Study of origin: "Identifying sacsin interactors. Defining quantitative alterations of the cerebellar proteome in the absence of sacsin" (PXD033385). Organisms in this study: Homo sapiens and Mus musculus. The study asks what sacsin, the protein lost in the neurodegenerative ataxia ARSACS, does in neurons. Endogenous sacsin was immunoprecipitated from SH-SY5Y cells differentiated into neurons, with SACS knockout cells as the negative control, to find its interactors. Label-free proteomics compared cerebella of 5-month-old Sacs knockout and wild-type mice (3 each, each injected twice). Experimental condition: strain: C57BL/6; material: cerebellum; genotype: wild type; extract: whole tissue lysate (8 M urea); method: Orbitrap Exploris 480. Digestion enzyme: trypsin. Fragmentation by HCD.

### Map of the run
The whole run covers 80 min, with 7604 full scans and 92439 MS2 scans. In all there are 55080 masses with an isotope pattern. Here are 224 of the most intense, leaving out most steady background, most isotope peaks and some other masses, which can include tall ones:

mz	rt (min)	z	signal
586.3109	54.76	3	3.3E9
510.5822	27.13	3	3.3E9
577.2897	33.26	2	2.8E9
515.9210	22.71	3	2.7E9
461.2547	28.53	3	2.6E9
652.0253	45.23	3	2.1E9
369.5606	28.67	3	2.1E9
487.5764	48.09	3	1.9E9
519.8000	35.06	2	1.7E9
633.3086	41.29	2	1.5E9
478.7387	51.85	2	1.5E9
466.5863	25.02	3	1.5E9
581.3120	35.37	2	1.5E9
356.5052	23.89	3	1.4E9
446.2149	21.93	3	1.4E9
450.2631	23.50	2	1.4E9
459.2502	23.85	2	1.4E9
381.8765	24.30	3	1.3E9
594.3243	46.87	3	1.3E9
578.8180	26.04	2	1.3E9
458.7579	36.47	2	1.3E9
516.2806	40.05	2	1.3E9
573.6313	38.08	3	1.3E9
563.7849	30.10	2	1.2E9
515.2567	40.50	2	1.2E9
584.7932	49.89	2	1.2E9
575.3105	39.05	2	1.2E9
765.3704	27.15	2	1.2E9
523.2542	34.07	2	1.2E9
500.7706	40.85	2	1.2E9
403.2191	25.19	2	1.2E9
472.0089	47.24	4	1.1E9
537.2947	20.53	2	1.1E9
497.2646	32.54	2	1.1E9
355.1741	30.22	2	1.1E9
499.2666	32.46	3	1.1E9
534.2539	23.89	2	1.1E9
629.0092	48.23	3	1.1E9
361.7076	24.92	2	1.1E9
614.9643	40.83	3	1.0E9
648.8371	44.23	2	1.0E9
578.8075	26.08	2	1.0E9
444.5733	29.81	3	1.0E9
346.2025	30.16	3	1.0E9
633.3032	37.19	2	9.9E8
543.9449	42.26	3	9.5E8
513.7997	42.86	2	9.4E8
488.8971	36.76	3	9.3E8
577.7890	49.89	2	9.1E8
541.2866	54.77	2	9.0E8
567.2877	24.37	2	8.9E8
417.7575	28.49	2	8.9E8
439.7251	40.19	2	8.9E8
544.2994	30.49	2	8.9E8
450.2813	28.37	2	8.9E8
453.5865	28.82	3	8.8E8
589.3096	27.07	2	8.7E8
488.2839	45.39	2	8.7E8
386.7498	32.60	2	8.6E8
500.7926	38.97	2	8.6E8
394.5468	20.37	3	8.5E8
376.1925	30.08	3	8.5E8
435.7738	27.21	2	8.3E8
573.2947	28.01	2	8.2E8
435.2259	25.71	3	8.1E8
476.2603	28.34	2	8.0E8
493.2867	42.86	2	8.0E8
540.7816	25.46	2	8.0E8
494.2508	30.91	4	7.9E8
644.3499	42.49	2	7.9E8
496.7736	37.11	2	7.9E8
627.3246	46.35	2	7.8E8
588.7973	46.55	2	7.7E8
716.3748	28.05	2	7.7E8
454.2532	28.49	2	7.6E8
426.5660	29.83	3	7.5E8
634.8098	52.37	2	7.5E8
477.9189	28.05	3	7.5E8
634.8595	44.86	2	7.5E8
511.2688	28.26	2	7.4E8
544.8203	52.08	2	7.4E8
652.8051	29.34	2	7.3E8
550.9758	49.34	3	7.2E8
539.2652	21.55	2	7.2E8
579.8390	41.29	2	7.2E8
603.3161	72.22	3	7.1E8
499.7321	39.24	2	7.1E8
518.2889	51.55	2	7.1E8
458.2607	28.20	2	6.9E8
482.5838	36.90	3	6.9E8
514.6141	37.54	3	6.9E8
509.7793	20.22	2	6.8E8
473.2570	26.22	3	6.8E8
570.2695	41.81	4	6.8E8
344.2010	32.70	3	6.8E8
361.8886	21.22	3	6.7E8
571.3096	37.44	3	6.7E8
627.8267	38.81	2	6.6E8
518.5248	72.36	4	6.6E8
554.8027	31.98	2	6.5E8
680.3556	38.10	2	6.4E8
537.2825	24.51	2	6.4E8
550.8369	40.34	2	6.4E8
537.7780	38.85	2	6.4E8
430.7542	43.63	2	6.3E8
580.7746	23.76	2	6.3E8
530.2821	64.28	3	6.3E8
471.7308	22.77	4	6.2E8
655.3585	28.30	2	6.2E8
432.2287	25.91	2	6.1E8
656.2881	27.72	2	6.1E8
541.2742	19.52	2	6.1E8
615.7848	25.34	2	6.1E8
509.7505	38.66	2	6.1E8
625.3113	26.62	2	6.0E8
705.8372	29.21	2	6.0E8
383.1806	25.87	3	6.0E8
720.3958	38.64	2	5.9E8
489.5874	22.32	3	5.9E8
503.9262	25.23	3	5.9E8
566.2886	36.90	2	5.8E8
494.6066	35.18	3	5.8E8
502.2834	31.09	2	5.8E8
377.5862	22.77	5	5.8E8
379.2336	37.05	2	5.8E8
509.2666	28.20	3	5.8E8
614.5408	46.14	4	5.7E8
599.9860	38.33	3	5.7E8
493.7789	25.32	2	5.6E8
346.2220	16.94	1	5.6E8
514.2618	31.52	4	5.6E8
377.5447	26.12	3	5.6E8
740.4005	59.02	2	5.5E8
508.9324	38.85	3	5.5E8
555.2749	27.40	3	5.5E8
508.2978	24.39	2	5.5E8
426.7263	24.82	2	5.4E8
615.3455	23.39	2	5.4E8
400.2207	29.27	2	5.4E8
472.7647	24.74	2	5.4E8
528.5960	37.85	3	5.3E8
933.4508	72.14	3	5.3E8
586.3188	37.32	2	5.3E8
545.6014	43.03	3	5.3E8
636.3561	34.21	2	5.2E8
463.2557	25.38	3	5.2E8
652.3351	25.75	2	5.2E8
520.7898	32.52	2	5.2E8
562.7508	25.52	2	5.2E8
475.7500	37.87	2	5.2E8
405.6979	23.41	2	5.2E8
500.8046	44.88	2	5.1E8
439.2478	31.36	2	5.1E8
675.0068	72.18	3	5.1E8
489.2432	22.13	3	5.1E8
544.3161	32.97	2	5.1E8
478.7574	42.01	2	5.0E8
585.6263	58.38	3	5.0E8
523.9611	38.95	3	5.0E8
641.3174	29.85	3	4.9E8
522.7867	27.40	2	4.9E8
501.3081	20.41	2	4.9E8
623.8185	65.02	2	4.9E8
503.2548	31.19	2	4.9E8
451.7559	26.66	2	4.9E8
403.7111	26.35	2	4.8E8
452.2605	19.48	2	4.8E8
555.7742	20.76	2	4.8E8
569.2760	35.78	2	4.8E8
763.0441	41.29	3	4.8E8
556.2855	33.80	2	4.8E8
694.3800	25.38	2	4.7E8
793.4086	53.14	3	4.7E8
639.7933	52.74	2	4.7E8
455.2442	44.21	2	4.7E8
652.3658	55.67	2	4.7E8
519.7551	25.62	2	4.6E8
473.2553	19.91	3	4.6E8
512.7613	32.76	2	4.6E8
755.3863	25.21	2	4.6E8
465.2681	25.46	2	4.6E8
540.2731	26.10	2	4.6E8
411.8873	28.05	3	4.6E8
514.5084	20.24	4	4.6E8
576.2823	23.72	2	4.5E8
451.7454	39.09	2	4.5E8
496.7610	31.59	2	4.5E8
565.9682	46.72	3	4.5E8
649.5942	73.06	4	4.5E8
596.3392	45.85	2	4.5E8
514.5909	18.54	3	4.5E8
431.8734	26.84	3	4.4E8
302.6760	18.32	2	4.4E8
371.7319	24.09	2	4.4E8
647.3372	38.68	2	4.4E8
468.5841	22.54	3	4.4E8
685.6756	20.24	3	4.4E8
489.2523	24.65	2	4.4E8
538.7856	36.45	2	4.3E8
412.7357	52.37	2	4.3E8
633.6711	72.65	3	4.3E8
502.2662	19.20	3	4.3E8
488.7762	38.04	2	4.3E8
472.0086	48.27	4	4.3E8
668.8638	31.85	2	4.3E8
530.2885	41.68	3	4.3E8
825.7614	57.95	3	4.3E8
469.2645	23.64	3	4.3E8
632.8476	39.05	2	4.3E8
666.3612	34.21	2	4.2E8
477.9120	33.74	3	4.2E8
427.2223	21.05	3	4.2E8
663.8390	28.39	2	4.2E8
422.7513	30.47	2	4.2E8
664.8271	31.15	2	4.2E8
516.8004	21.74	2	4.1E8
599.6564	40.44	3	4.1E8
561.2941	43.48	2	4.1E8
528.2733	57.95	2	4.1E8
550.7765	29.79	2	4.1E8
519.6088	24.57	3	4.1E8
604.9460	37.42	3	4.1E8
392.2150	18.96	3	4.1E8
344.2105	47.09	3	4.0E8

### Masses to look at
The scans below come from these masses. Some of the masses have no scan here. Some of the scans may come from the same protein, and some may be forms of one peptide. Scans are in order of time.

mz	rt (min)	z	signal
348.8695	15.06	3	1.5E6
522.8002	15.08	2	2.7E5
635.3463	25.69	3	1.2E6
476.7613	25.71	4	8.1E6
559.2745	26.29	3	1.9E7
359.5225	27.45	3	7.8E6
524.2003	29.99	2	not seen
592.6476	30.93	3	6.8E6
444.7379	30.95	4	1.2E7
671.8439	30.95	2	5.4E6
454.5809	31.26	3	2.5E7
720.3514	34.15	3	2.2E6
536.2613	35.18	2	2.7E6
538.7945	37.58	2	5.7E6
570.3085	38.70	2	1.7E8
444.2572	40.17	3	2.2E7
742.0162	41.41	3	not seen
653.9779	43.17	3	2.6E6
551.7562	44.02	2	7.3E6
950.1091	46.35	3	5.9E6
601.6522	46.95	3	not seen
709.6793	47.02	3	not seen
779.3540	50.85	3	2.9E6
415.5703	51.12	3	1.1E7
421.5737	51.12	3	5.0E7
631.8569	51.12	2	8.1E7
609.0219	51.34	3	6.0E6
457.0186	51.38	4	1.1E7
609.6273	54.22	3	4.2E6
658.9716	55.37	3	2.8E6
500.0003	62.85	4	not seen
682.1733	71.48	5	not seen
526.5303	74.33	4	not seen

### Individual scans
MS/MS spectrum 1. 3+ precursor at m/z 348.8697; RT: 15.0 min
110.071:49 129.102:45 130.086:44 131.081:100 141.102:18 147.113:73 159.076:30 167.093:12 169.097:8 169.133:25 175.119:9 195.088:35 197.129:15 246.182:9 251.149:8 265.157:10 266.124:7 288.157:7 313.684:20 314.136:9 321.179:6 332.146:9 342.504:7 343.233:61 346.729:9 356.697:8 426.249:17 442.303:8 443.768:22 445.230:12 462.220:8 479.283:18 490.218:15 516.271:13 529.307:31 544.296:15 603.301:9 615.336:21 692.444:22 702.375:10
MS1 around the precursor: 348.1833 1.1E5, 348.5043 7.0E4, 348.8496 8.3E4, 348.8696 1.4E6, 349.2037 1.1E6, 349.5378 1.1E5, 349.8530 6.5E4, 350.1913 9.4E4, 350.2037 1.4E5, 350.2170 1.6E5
What it could be:
1) SAGHHLVPVK: 99%
Labelled peaks: 110.071 [imm H], 129.102 [y1-H2O], 130.086 [y1-NH3], 131.081 [a2], 147.113 [y1], 159.076 [b2], 167.093 [internal-GH-CO], 169.133 [internal-VP-CO], 195.088 [internal-GH], 197.129 [internal-VP], 246.182 [y2], 251.149 [internal-HL], 266.124 [internal-AGH], 332.146 [internal-GHH], 343.233 [y3], 346.729 [y6++], 442.303 [y4], 443.768 [y8++], 445.230 [internal-GHHL], 462.220 [a5], 479.283 [y9++], 490.218 [b5], 603.301 [b6], 692.444 [y6], 702.375 [b7]

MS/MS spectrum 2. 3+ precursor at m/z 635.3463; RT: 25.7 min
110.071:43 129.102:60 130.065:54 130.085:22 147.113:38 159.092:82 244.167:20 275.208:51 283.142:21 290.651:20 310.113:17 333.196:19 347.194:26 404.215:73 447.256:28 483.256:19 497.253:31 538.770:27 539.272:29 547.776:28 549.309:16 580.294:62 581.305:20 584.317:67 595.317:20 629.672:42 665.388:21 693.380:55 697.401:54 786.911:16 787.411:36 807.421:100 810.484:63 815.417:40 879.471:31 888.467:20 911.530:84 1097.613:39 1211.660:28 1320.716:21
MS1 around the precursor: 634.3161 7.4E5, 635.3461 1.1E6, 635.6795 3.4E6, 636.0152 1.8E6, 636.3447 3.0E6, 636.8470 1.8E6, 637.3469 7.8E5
What it could be:
1) HRGASAINWTLIHGDKK: 99%
Labelled peaks: 110.071 [imm H], 129.102 [y1-H2O], 130.085 [y1-NH3], 147.113 [y1], 159.092 [imm W], 275.208 [y2], 290.651 [b6++], 310.113 [internal-HGD], 347.194 [b7++], 404.215 [b8++], 447.256 [y4], 497.253 [b9++], 538.770 [b10-H2O++], 539.272 [b10-H2O++ M+1], 547.776 [b10++], 549.309 [y9++], 580.294 [b6], 584.317 [y5], 595.317 [b11-H2O++], 629.672 [precursor-NH3+++], 665.388 [a7], 693.380 [b7], 697.401 [y6], 807.421 [b8], 810.484 [y7], 815.417 [b15++], 879.471 [b16++], 911.530 [y8], 1097.613 [y9], 1211.660 [y10], 1320.716 [b12]

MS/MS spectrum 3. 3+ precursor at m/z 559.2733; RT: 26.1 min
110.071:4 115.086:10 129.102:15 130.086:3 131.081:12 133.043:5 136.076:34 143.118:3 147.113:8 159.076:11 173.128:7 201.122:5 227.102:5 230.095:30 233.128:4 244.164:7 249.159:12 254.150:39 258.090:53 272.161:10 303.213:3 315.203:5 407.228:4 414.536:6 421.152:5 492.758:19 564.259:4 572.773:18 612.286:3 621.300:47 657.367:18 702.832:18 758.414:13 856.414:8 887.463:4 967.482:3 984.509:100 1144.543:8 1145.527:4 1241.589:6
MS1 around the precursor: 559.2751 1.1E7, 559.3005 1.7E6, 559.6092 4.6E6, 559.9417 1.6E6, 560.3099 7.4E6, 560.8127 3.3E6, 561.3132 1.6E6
What it could be:
1) ASLYPC[Carbamidomethyl]PETPQERK: 99%
Labelled peaks: 129.102 [y1-H2O], 130.086 [y1-NH3], 131.081 [a2], 133.043 [imm C(cam)], 136.076 [imm Y], 147.113 [y1], 159.076 [b2], 173.128 [internal-SL-CO], 201.122 [internal-SL], 227.102 [internal-PE], 230.095 [internal-PC[Carbamidomethyl]-CO], 244.164 [a3], 254.150 [b3-H2O], 258.090 [internal-PC[Carbamidomethyl]], 272.161 [b3], 303.213 [y2], 421.152 [internal-YPC[Carbamidomethyl]], 492.758 [y8++], 564.259 [y9-NH3++], 572.773 [y9++], 621.300 [y10++], 657.367 [y5], 702.832 [y11++], 758.414 [y6], 887.463 [y7], 967.482 [y8-NH3], 984.509 [y8], 1144.543 [y9], 1241.589 [y10]

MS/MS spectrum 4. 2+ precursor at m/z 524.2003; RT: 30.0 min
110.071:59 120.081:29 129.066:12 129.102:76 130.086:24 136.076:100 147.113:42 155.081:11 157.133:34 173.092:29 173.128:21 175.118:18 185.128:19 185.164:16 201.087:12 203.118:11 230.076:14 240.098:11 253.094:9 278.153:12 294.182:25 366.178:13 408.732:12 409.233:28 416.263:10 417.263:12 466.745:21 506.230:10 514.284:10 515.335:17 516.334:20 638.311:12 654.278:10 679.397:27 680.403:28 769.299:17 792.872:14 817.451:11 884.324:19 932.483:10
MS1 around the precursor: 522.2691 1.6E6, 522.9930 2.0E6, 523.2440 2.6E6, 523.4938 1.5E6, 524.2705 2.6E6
What it could be:
1) YDDMAACMK: 99%
Labelled peaks: 129.102 [y1-H2O], 130.086 [y1-NH3], 136.076 [imm Y], 147.113 [y1], 278.153 [y2], 654.278 [y6], 769.299 [y7], 884.324 [y8]

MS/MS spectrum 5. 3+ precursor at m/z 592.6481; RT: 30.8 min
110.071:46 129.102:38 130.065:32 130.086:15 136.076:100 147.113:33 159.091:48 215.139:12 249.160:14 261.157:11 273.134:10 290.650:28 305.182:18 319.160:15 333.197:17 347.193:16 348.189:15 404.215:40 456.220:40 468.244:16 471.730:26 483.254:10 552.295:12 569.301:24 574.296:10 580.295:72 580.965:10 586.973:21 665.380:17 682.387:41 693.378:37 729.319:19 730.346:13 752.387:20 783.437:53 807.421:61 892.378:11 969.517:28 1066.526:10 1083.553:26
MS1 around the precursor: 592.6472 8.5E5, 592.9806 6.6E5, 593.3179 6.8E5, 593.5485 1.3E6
Relative to scan 2, this peptide measures about 128.09 Da lighter. The peaks in common include scan 2's b6, b6++, b7, b7++, b8, b8++ and y1. Shifted by that mass: scan 2's y4 to 319.160 (y3 here), y5 to 456.220 (y4 here), y6 to 569.301 (y5 here), y7 to 682.387 (y6 here), y8 to 783.437 (y7 here).
What it could be:
1) HRGASAINWTLIHGDK: 99%
Labelled peaks: 110.071 [imm H], 129.102 [y1-H2O], 130.086 [y1-NH3], 147.113 [y1], 159.091 [imm W], 215.139 [internal-TL], 290.650 [b6++], 319.160 [y3], 347.193 [b7++], 404.215 [b8++], 456.220 [y4], 569.301 [y5], 580.295 [b6], 586.973 [precursor-NH3+++], 665.380 [a7], 682.387 [y6], 693.378 [b7], 783.437 [y7], 807.421 [b8], 969.517 [y8], 1066.526 [y9-NH3], 1083.553 [y9]

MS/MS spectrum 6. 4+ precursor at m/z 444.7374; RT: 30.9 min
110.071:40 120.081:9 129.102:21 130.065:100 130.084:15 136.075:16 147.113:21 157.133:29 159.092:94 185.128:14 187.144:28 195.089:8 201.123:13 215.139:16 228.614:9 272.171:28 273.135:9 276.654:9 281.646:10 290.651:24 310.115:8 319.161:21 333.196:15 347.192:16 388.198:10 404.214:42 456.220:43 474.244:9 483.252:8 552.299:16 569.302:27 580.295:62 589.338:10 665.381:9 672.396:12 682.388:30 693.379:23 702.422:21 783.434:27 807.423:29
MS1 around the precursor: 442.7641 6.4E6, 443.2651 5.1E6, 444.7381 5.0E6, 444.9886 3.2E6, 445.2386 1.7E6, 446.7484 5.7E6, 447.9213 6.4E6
The same neutral mass as scan 5, at another charge and at about the same time. The peaks in common include that scan's b8, b8++, y1, y3, y4, y5, y6 and y7.
What it could be:
1) HRGASAINWTLIHGDK: 99%
Labelled peaks: 110.071 [imm H], 129.102 [y1-H2O], 130.084 [y1-NH3], 147.113 [y1], 157.133 [internal-AI-CO], 159.092 [imm W], 185.128 [internal-AI], 187.144 [internal-TL-CO], 195.089 [internal-HG], 215.139 [internal-TL], 228.614 [y4++], 281.646 [b6-H2O++], 290.651 [b6++], 310.115 [internal-HGD], 319.161 [y3], 347.192 [b7++], 404.214 [b8++], 456.220 [y4], 552.299 [a6], 569.302 [y5], 580.295 [b6], 665.381 [a7], 682.388 [y6], 693.379 [b7], 783.434 [y7], 807.423 [b8]

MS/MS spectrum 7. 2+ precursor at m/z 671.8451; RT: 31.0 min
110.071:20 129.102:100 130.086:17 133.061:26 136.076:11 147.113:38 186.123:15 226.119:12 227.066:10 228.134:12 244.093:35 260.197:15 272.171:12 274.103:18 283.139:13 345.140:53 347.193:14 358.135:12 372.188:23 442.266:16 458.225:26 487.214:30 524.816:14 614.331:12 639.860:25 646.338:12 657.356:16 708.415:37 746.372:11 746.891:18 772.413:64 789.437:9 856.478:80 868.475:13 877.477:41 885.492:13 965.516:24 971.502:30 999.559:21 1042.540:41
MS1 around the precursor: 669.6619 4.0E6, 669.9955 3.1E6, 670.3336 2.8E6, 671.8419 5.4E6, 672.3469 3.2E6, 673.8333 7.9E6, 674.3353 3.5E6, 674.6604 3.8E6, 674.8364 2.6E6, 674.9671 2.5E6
What it could be:
1) DGKADPLGLEAEK: 99%
Labelled peaks: 129.102 [y1-H2O], 130.086 [y1-NH3], 147.113 [y1], 283.139 [b3-H2O], 347.193 [y3], 372.188 [b4], 458.225 [y4-H2O], 487.214 [b5], 614.331 [y12++], 646.338 [y6], 856.478 [y8], 971.502 [y9], 1042.540 [y10]

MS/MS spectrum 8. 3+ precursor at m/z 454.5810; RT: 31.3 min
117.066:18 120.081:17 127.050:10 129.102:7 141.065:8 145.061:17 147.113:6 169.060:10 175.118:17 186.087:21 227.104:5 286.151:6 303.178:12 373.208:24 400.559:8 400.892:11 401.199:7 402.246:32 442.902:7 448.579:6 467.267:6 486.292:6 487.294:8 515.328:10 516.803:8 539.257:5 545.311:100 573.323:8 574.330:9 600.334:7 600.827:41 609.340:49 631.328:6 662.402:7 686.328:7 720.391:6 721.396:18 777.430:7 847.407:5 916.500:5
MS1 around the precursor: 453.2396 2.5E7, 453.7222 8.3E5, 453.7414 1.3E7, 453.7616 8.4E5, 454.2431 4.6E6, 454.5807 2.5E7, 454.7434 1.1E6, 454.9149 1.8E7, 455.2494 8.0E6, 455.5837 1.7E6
What it could be:
1) GSQGVRDFIVQR: 99%
Labelled peaks: 117.066 [a2], 120.081 [imm F], 127.050 [b2-H2O], 145.061 [b2], 175.118 [y1], 186.087 [internal-QG], 286.151 [y2-NH3], 303.178 [y2], 402.246 [y3], 448.579 [precursor-H2O+++], 467.267 [y7++], 515.328 [y4], 516.803 [y8++], 545.311 [y9++], 600.334 [y10-H2O++], 600.827 [y10-NH3++], 609.340 [y10++], 662.402 [y5], 777.430 [y6], 847.407 [b8], 916.500 [y7-NH3]

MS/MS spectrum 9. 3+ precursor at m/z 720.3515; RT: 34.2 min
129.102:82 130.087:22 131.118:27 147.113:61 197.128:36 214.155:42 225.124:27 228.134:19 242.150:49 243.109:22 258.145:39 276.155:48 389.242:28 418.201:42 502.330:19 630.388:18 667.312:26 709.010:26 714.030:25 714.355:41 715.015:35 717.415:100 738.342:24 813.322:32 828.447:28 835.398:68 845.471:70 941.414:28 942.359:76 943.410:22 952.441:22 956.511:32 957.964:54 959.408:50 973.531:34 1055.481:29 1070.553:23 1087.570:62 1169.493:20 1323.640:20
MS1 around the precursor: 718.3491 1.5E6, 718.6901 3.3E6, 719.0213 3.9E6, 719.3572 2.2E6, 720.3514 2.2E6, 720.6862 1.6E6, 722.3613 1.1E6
What it could be:
1) QLDDKDDEINQQSQLIEK: 99%
Labelled peaks: 129.102 [y1-H2O], 130.087 [y1-NH3], 147.113 [y1], 214.155 [a2], 225.124 [b2-NH3], 228.134 [internal-IN], 242.150 [b2], 243.109 [internal-NQ], 258.145 [y2-H2O], 276.155 [y2], 389.242 [y3], 502.330 [y4], 630.388 [y5], 714.355 [precursor-H2O+++], 717.415 [y6], 813.322 [b7-NH3], 828.447 [y7-NH3], 845.471 [y7], 942.359 [b8-NH3], 956.511 [y8-NH3], 959.408 [b8], 973.531 [y8], 1070.553 [y9-NH3], 1087.570 [y9], 1169.493 [b10-NH3]

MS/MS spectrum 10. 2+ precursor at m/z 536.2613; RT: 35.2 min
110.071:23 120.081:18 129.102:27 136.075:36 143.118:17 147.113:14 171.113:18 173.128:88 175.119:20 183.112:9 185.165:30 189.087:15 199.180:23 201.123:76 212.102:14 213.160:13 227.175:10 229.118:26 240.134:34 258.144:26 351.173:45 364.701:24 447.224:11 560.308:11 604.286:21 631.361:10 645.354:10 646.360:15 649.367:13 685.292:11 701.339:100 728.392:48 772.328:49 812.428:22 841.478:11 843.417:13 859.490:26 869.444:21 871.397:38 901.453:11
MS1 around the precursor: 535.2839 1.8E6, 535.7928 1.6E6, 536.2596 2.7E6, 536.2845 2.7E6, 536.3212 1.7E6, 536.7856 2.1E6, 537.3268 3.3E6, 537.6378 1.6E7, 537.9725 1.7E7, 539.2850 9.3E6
What it could be:
1) SLVSSYEMR: 99%
Labelled peaks: 136.075 [imm Y], 173.128 [a2], 175.119 [y1], 183.112 [b2-H2O], 201.123 [b2], 685.292 [y5], 772.328 [y6], 871.397 [y7]

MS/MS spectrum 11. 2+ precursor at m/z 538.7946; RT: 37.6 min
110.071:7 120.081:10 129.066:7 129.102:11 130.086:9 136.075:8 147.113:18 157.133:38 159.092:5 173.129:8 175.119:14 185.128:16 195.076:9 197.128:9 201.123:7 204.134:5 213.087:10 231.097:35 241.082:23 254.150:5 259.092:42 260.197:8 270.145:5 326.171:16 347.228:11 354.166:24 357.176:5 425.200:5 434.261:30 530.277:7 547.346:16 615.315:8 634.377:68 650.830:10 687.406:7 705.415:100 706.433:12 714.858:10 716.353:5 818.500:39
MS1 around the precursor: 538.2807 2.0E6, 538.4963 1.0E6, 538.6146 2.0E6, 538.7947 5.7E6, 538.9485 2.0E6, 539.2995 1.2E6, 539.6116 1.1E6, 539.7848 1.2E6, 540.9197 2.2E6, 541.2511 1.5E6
What it could be:
1) EEIASISSLK: 99%
Labelled peaks: 129.102 [y1-H2O], 130.086 [y1-NH3], 147.113 [y1], 157.133 [internal-IA-CO], 173.129 [internal-SI-CO], 185.128 [internal-IA], 201.123 [internal-SI], 231.097 [a2], 241.082 [b2-H2O], 259.092 [b2], 260.197 [y2], 347.228 [y3], 354.166 [b3-H2O], 425.200 [b4-H2O], 434.261 [y4], 530.277 [precursor-NH3++], 547.346 [y5], 634.377 [y6], 687.406 [y7-H2O], 705.415 [y7], 818.500 [y8]

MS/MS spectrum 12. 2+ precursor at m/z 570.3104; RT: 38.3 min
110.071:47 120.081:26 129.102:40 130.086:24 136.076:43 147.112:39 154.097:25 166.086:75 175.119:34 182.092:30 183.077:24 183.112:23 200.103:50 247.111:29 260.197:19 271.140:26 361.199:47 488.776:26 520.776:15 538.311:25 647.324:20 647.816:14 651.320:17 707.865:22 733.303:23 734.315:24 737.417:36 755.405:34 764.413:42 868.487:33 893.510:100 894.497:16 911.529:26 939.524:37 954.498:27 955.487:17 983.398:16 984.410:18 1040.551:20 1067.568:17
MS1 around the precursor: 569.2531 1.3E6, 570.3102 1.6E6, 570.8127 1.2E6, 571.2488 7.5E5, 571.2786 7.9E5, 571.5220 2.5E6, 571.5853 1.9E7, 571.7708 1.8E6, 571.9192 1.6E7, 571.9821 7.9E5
What it could be:
1) VM[Oxidation]GVNSYILK: 99%
Labelled peaks: 129.102 [y1-H2O], 130.086 [y1-NH3], 136.076 [imm Y], 147.112 [y1], 183.112 [b2-CH4SO], 247.111 [b2], 260.197 [y2], 271.140 [internal-GVN], 488.776 [y9-CH4SO++], 520.776 [y9++], 538.311 [precursor-CH4SO++], 737.417 [y6], 893.510 [y8], 1040.551 [y9]

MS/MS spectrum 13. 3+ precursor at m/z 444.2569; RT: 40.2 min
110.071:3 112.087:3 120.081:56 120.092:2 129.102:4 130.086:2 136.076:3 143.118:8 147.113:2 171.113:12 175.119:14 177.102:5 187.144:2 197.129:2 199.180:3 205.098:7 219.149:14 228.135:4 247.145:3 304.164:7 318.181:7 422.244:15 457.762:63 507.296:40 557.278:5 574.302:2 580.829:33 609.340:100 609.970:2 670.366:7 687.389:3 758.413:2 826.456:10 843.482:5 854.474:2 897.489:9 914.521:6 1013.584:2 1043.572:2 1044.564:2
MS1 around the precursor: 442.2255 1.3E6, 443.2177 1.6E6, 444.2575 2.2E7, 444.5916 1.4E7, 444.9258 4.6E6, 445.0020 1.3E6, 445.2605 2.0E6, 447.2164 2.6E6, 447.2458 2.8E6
What it could be:
1) LGFVAGVINRER: 99%
Labelled peaks: 112.087 [imm R-NH3], 120.081 [imm F], 143.118 [a2], 171.113 [b2], 175.119 [y1], 177.102 [internal-GF-CO], 205.098 [internal-GF], 219.149 [internal-FV-CO], 228.135 [internal-IN], 247.145 [internal-FV], 304.164 [y2], 318.181 [b3], 422.244 [y7++], 457.762 [y8++], 507.296 [y9++], 557.278 [y4-NH3], 574.302 [y4], 580.829 [y10++], 609.340 [y11++], 670.366 [y5-NH3], 687.389 [y5], 826.456 [y7-NH3], 843.482 [y7], 854.474 [b9-NH3], 897.489 [y8-NH3], 914.521 [y8], 1013.584 [y9]

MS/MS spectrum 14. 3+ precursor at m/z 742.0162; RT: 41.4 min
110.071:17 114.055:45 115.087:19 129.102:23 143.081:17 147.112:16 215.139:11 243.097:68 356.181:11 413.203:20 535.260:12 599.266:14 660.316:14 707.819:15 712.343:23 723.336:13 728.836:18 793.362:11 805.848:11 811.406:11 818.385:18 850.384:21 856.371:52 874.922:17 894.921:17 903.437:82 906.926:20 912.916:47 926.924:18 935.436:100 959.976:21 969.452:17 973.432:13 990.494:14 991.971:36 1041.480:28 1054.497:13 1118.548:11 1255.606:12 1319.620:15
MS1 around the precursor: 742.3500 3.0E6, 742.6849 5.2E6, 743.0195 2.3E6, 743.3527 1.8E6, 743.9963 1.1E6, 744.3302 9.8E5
What it could be:
1) AAGSLLTDEC[Carbamidomethyl]RTLQNC[Carbamidomethyl]ETGK: 90%
Labelled peaks: 115.087 [a2], 129.102 [y1-H2O], 143.081 [b2], 147.112 [y1], 805.848 [y13++], 856.371 [y14++], 912.916 [y15++], 969.452 [y16++], 1041.480 [y18++]

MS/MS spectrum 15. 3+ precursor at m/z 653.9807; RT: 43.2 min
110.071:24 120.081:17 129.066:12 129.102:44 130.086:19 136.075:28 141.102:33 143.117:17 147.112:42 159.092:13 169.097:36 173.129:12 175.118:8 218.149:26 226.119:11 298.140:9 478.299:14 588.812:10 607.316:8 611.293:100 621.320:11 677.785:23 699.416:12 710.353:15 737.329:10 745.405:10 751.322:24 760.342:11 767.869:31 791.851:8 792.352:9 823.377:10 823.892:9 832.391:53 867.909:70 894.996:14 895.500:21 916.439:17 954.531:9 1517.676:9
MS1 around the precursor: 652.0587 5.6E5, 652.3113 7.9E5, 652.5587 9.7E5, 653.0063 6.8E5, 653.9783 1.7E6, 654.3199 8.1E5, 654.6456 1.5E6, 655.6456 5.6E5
What it could be:
1) GAPAEDQDC[Carbamidomethyl]GRLPDFIAK: 99%
Labelled peaks: 120.081 [imm F], 129.066 [b2], 129.102 [y1-H2O], 130.086 [y1-NH3], 141.102 [internal-AP-CO], 147.112 [y1], 169.097 [internal-AP], 218.149 [y2], 226.119 [b3], 298.140 [internal-PAE], 478.299 [y4], 588.812 [y10++], 611.293 [y16+++], 710.353 [y12++], 767.869 [y13++], 823.377 [y14-H2O++], 832.391 [y14++], 867.909 [y15++], 916.439 [y16++]

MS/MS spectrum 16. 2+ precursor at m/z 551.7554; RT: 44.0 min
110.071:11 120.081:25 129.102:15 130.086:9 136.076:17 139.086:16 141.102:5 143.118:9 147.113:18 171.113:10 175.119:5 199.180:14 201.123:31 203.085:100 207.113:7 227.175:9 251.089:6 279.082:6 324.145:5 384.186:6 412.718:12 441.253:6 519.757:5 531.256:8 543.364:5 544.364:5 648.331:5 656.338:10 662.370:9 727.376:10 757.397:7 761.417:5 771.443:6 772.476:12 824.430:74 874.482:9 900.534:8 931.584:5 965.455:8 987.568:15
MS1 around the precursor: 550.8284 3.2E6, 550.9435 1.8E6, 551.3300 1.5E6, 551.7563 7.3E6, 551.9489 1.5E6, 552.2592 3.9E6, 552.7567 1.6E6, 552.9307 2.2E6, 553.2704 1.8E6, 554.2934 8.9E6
What it could be:
1) M[Oxidation]MPASQFFK: 50%
2) MM[Oxidation]PASQFFK: 45%
Labelled peaks for the first candidate: 120.081 [imm F], 129.102 [y1-H2O], 130.086 [y1-NH3], 147.113 [y1], 251.089 [a2], 279.082 [b2], 384.186 [internal-PASQ], 412.718 [y7++], 441.253 [y3], 519.757 [precursor-CH4SO++], 531.256 [internal-PASQF], 656.338 [y5], 727.376 [y6], 824.430 [y7]

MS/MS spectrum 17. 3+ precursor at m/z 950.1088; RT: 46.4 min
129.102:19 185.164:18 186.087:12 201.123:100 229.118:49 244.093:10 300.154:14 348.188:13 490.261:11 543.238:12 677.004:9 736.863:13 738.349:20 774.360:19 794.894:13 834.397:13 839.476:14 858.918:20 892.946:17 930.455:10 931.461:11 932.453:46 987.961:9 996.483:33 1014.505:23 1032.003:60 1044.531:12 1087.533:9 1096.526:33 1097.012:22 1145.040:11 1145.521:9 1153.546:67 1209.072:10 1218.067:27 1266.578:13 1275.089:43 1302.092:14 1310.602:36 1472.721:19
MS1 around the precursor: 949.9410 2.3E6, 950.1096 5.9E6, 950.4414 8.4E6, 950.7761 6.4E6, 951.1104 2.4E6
What it could be:
1) DIANENEAQFQIRDC[Carbamidomethyl]PLNTEAASNK: 99%
Labelled peaks: 129.102 [y1-H2O], 186.087 [internal-AN], 201.123 [a2], 229.118 [b2], 244.093 [internal-NE], 300.154 [b3], 348.188 [y3], 490.261 [y5], 543.238 [b5], 738.349 [y13++], 794.894 [y14++], 834.397 [y8], 858.918 [y15++], 930.455 [y9-NH3], 931.461 [y9-NH3 M+1], 932.453 [y16++], 987.961 [y17-NH3++], 996.483 [y17++], 1032.003 [y18++], 1044.531 [y10], 1096.526 [y19++], 1145.040 [y20-NH3++], 1153.546 [y20++], 1209.072 [y21-H2O++], 1218.067 [y21++], 1266.578 [y22-NH3++], 1275.089 [y22++], 1302.092 [y23-NH3++], 1310.602 [y23++]

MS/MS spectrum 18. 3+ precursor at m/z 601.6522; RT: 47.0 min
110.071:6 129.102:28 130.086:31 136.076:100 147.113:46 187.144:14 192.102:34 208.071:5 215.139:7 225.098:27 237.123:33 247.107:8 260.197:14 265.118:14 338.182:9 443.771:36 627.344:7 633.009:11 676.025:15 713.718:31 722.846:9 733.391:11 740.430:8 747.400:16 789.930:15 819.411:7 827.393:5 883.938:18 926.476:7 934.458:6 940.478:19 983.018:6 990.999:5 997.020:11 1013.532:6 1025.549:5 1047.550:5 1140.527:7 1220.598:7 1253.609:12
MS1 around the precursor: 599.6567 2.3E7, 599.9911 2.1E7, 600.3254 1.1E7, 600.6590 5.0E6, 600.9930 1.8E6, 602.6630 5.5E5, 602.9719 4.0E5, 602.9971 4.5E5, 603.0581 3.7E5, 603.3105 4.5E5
What it could be: unidentified

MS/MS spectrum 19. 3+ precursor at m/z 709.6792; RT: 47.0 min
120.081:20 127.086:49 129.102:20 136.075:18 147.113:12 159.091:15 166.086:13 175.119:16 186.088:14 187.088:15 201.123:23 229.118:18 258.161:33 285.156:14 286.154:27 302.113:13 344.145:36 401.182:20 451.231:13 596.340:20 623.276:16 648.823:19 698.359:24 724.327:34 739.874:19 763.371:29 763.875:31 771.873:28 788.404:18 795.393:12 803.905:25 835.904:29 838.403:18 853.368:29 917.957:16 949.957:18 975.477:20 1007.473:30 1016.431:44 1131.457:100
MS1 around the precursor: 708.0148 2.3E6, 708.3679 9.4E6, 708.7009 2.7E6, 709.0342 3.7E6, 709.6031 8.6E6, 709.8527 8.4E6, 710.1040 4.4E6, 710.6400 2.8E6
What it could be:
1) IDDLQM[Oxidation]VLNQTEDHRQR: 99%
Labelled peaks: 175.119 [y1], 201.123 [a2], 229.118 [b2], 286.154 [y2-NH3], 344.145 [b3], 596.340 [y4], 648.823 [y10++], 698.359 [y11++], 739.874 [y12-CH4SO++], 771.873 [y12++], 803.905 [y13-CH4SO++], 835.904 [y13++], 917.957 [y15-CH4SO++], 949.957 [y15++], 975.477 [y16-CH4SO++], 1007.473 [y16++]
Looks chimeric with: VWDYETGDFER, 2+, precursor 708.81. Ions: 401.182 [b3], 451.231 [y3], 623.276 [y5], 724.327 [y6], 853.368 [y7], 1016.431 [y8], 1131.457 [y9]

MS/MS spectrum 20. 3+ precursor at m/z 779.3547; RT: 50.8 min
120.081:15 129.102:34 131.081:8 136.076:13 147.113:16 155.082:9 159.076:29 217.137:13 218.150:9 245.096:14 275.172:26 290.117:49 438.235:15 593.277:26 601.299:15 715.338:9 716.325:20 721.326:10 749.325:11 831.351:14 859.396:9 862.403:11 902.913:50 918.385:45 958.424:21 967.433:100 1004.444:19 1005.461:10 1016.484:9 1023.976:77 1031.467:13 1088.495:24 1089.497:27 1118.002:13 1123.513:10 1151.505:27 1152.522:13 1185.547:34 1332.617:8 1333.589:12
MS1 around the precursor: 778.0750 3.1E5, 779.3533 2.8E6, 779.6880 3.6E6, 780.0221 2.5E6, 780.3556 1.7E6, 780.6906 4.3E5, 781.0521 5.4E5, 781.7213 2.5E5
What it could be:
1) TGMIESNRDFPGLSDDYYGAK: 99%
Labelled peaks: 120.081 [imm F], 129.102 [y1-H2O], 131.081 [a2], 136.076 [imm Y], 147.113 [y1], 155.082 [internal-PG], 159.076 [b2], 218.150 [y2], 275.172 [y3], 290.117 [b3], 438.235 [y4], 593.277 [y11++], 601.299 [y5], 716.325 [y6], 831.351 [y7], 859.396 [y15++], 902.913 [y16++], 918.385 [y8], 958.424 [y17-H2O++], 967.433 [y17++], 1004.444 [b9], 1023.976 [y18++], 1031.467 [y9], 1088.495 [y10], 1089.497 [y19++], 1118.002 [y20++], 1151.505 [b10], 1185.547 [y11], 1332.617 [y12]

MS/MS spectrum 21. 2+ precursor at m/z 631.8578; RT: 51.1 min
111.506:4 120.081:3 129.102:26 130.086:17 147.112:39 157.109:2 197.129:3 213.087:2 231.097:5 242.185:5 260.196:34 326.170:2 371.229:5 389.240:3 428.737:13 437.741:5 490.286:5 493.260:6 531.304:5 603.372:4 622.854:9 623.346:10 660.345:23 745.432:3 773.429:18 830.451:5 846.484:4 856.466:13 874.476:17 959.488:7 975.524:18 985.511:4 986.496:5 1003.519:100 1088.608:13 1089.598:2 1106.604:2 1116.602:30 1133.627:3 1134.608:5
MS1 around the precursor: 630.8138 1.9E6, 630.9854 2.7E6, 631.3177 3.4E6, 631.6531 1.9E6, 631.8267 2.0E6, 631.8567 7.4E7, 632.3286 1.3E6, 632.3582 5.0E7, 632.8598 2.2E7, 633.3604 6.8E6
What it could be:
1) RNFLELTELK: 99%
Labelled peaks: 120.081 [imm F], 129.102 [y1-H2O], 130.086 [y1-NH3], 147.112 [y1], 213.087 [internal-TE-H2O], 231.097 [internal-TE], 242.185 [y2-H2O], 260.196 [y2], 371.229 [y3-H2O], 389.240 [y3], 428.737 [b7-H2O++], 437.741 [b7++], 490.286 [y4], 493.260 [b8-H2O++], 531.304 [b4], 603.372 [y5], 622.854 [precursor-H2O++], 623.346 [precursor-NH3++], 660.345 [b5], 745.432 [a6], 773.429 [b6], 846.484 [a7], 856.466 [b7-H2O], 874.476 [b7], 975.524 [a8], 985.511 [b8-H2O], 986.496 [b8-NH3], 1003.519 [b8], 1088.608 [a9], 1106.604 [y9], 1116.602 [b9]

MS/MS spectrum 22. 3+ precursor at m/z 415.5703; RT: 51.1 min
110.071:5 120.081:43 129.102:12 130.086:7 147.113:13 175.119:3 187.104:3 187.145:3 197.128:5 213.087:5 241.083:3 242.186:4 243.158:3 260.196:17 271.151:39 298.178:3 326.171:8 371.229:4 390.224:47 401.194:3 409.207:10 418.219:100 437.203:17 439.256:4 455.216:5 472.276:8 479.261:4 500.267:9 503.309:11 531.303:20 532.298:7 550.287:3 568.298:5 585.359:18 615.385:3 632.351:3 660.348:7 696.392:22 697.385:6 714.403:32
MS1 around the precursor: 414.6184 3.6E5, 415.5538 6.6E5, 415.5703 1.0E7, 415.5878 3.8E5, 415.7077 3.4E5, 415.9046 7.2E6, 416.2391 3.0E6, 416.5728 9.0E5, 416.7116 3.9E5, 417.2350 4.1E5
Against scan 21, this peptide measures about 18.01 Da lighter. The peaks in common include scan 21's b4, b5, y1 and y2. Shifted by that mass: scan 21's y4 to 472.276, y5 to 585.359.
What it could be:
1) RNFLELT[Dehydrated]ELK: 60%
2) RNFLELTE[Dehydrated]LK: 30%
Labelled peaks for the first candidate: 120.081 [imm F], 129.102 [y1-H2O], 130.086 [y1-NH3], 147.113 [y1], 197.128 [internal-LT[Dehydrated]], 213.087 [internal-T[Dehydrated]E], 242.186 [y2-H2O], 243.158 [a2], 260.196 [y2], 271.151 [b2], 326.171 [internal-ELT[Dehydrated]], 371.229 [y3-H2O], 390.224 [a3], 401.194 [b3-NH3], 418.219 [b3], 439.256 [internal-LELT[Dehydrated]], 455.216 [internal-ELT[Dehydrated]E], 472.276 [y4], 503.309 [a4], 531.303 [b4], 585.359 [y5], 632.351 [a5], 660.348 [b5], 696.392 [y6-H2O], 714.403 [y6]

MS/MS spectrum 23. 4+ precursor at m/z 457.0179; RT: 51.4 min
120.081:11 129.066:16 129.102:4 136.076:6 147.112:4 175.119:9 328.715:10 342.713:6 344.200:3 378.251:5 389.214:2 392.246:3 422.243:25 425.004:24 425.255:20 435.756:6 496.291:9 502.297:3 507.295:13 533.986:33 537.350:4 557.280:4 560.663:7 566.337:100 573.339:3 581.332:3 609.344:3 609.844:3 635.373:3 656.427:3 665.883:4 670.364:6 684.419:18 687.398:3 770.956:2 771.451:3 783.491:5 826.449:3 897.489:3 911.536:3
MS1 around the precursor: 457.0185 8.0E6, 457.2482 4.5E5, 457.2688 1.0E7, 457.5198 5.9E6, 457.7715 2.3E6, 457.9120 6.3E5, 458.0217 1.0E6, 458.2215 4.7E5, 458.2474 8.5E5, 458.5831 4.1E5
Compared with scan 13, this peptide measures about 494.29 Da heavier. Shared peaks include that scan's y1, y7++, y9++ and y11++.
What it could be:
1) GAPLRLGFVAGVINRER: 99%
Labelled peaks: 120.081 [imm F], 129.066 [b2], 175.119 [y1], 344.200 [y5++], 422.243 [y7++], 425.004 [y15++++], 425.255 [y15++++ M+1], 496.291 [y13+++], 507.295 [y9++], 533.986 [y14+++], 537.350 [internal-PLRLG], 557.280 [y4-NH3], 566.337 [y15+++], 609.344 [y11++], 609.844 [y11++ M+1], 665.883 [y12++], 670.364 [y5-NH3], 684.419 [internal-PLRLGF], 826.449 [y7-NH3], 897.489 [y8-NH3]

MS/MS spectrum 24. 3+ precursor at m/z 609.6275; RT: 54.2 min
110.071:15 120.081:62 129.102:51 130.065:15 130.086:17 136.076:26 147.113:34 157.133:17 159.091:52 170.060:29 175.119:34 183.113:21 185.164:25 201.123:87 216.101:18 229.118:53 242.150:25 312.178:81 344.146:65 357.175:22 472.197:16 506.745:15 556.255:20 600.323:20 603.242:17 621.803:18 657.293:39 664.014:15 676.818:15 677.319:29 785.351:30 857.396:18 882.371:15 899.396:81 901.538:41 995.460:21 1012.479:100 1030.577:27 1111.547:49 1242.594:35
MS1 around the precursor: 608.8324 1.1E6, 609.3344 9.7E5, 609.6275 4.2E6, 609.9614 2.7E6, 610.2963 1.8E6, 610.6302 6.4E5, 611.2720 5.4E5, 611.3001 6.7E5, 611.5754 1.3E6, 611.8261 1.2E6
Compared with scan 19, this peptide measures about 300.16 Da lighter. Recurring here: scan 19's b2, b3 and y1. Shifted by that mass, divided by the ion's charge: that scan's y12++ to 621.803 (y10++ here), y16++ to 857.396 (y14++ here).
What it could be:
1) IDDLQMVLNQTEDHR: 99%
Labelled peaks: 110.071 [imm H], 175.119 [y1], 201.123 [a2], 229.118 [b2], 242.150 [internal-LQ], 312.178 [y2], 344.146 [b3], 357.175 [internal-DLQ], 506.745 [y8++], 621.803 [y10++], 657.293 [y5], 676.818 [y11-H2O++], 677.319 [y11-NH3++], 785.351 [y6], 857.396 [y14++], 882.371 [y7-NH3], 899.396 [y7], 995.460 [y8-NH3], 1012.479 [y8], 1111.547 [y9], 1242.594 [y10]

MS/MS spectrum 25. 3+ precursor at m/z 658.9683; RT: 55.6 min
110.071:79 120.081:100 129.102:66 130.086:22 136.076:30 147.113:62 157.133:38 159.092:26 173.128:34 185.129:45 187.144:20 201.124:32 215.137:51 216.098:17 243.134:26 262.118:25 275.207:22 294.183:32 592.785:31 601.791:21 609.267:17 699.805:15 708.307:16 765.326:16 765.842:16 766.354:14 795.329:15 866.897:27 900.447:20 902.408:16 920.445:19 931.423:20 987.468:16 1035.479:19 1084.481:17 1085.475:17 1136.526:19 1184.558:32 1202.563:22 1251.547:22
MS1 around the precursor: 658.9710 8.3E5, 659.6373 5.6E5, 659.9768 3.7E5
What it could be:
1) IAFNMFDTDGNEMVDKK: 99%
Labelled peaks: 120.081 [imm F], 129.102 [y1-H2O], 130.086 [y1-NH3], 147.113 [y1], 157.133 [a2], 185.129 [b2], 275.207 [y2], 699.805 [y12++], 765.326 [y13++], 920.445 [y8], 931.423 [y16++], 1035.479 [y9], 1136.526 [y10], 1251.547 [y11]

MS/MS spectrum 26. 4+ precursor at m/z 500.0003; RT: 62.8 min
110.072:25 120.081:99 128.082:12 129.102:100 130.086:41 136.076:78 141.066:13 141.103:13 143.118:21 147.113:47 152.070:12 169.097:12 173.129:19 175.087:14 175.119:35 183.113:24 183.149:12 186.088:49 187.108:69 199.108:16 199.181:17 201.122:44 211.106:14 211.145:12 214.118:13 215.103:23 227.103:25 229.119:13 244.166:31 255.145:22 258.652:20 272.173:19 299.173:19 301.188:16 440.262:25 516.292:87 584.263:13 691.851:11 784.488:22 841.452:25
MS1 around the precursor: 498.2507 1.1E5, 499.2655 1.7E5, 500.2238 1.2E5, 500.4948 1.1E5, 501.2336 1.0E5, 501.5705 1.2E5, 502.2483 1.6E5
What it could be:
1) ANIPIMDTGENPEVPFPR: 90%
Labelled peaks: 120.081 [imm F], 175.119 [y1], 186.088 [b2], 255.145 [y2-NH3], 258.652 [y4++], 272.173 [y2], 299.173 [b3], 516.292 [y4], 841.452 [y7]

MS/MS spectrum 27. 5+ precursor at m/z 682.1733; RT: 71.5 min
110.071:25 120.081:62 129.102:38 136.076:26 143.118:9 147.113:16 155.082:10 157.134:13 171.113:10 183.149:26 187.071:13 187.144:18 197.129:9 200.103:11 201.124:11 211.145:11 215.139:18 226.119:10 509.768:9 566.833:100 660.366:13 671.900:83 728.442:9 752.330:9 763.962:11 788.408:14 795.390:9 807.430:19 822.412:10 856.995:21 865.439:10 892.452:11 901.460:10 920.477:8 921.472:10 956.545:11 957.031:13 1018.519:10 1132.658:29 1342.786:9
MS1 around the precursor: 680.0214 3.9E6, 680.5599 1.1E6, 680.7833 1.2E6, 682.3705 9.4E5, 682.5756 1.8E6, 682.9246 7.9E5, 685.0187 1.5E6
What it could be:
1) LTFFNSTLNTSGLVAQGEALPIPGAHRPGLVTK: 90%
Labelled peaks: 110.071 [imm H], 120.081 [imm F], 129.102 [y1-H2O], 143.118 [internal-GL-CO], 147.113 [y1], 155.082 [internal-PG], 171.113 [internal-GL], 183.149 [internal-LP-CO], 187.071 [internal-GE], 187.144 [a2], 197.129 [b2-H2O], 200.103 [internal-AQ], 201.124 [internal-VT], 211.145 [internal-LP], 215.139 [b2], 226.119 [internal-PGA], 566.833 [y11++], 671.900 [y13++], 728.442 [y14++], 763.962 [y15++], 856.995 [y17++], 956.545 [y19++], 1132.658 [y11], 1342.786 [y13]

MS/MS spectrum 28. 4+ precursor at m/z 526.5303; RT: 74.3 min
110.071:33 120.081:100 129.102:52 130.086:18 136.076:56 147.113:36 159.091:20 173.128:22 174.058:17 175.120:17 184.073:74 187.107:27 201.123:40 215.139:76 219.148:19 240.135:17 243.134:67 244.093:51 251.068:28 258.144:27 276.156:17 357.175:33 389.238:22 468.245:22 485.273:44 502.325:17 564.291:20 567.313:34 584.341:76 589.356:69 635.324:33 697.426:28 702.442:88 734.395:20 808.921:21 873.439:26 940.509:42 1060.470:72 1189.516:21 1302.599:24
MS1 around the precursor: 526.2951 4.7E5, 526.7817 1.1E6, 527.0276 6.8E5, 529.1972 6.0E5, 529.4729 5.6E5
What it could be:
1) IETELRDICNDVLSLLEK: 90%
Labelled peaks: 129.102 [y1-H2O], 130.086 [y1-NH3], 147.113 [y1], 215.139 [a2], 243.134 [b2], 258.144 [y2-H2O], 276.156 [y2], 389.238 [y3], 502.325 [y4], 589.356 [y5], 702.442 [y6], 1302.599 [b11]

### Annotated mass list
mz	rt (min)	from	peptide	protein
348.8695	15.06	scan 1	SAGHHLVPVK	Xpnpep1
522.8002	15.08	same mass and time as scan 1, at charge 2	SAGHHLVPVK	Xpnpep1
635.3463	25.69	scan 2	HRGASAINWTLIHGDKK	Aldh1l1
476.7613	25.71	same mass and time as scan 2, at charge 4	HRGASAINWTLIHGDKK	Aldh1l1
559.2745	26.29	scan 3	ASLYPC[Carbamidomethyl]PETPQERK	Atp6v0a1
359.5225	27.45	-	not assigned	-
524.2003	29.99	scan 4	YDDMAACMK	Ywhaz
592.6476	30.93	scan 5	HRGASAINWTLIHGDK	Aldh1l1
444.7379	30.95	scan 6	HRGASAINWTLIHGDK	Aldh1l1
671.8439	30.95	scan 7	DGKADPLGLEAEK	Aldh1l1
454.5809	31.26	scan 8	GSQGVRDFIVQR	Ndufa2
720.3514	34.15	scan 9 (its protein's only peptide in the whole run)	QLDDKDDEINQQSQLIEK	Kif5a (rests on one peptide)
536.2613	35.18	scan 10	SLVSSYEMR	Tsc22d4
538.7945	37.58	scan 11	EEIASISSLK	Rabep1
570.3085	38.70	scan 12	VM[Oxidation]GVNSYILK	Uqcc1
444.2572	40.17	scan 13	LGFVAGVINRER	Atp6v0a1
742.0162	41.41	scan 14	AAGSLLTDEC[Carbamidomethyl]RTLQNC[Carbamidomethyl]ETGK	Macrod1
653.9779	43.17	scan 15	GAPAEDQDC[Carbamidomethyl]GRLPDFIAK	Sort1
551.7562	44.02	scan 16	M[Oxidation]MPASQFFK (site uncertain)	Aldh1l1
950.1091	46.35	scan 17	DIANENEAQFQIRDC[Carbamidomethyl]PLNTEAASNK	Ap1b1
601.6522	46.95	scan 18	not assigned	-
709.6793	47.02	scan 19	IDDLQM[Oxidation]VLNQTEDHRQR	Atp6v0a1
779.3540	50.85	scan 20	TGMIESNRDFPGLSDDYYGAK	Dlg3
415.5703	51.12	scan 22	RNFLELT[Dehydrated]ELK (site uncertain)	Atp6v0a1
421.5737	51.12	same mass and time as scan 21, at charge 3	RNFLELTELK	Atp6v0a1
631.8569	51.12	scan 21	RNFLELTELK	Atp6v0a1
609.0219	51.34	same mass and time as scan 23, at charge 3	GAPLRLGFVAGVINRER	Atp6v0a1
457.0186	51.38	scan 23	GAPLRLGFVAGVINRER	Atp6v0a1
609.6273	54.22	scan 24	IDDLQMVLNQTEDHR	Atp6v0a1
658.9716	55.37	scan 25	IAFNMFDTDGNEMVDKK	Micu3
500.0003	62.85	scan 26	ANIPIMDTGENPEVPFPR	Atp6v0a1
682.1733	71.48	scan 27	LTFFNSTLNTSGLVAQGEALPIPGAHRPGLVTK	Aldh1l1
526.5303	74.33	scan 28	IETELRDICNDVLSLLEK	Ywhaz

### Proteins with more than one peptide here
- Scans 2, 5, 6, 7, 16 and 27: 5 peptides of Cytosolic 10-formyltetrahydrofolate dehydrogenase (Aldh1l1, Q8R0Y6). These scans cover residues 36-48, 113-129, 242-274 and 299-307 of its 902 residues.
- Scans 3, 13, 19, 21, 22, 23, 24 and 26: 7 peptides of V-type proton ATPase 116 kDa subunit a 1 (Atp6v0a1, Q9Z1G4). These scans cover residues 75-92, 120-129, 170-186, 249-262 and 272-288 of its 839 residues.
- Scans 4 and 28: 2 peptides of 14-3-3 protein zeta/delta (Ywhaz, P63101). These scans cover residues 19-27 and 86-103 of its 245 residues.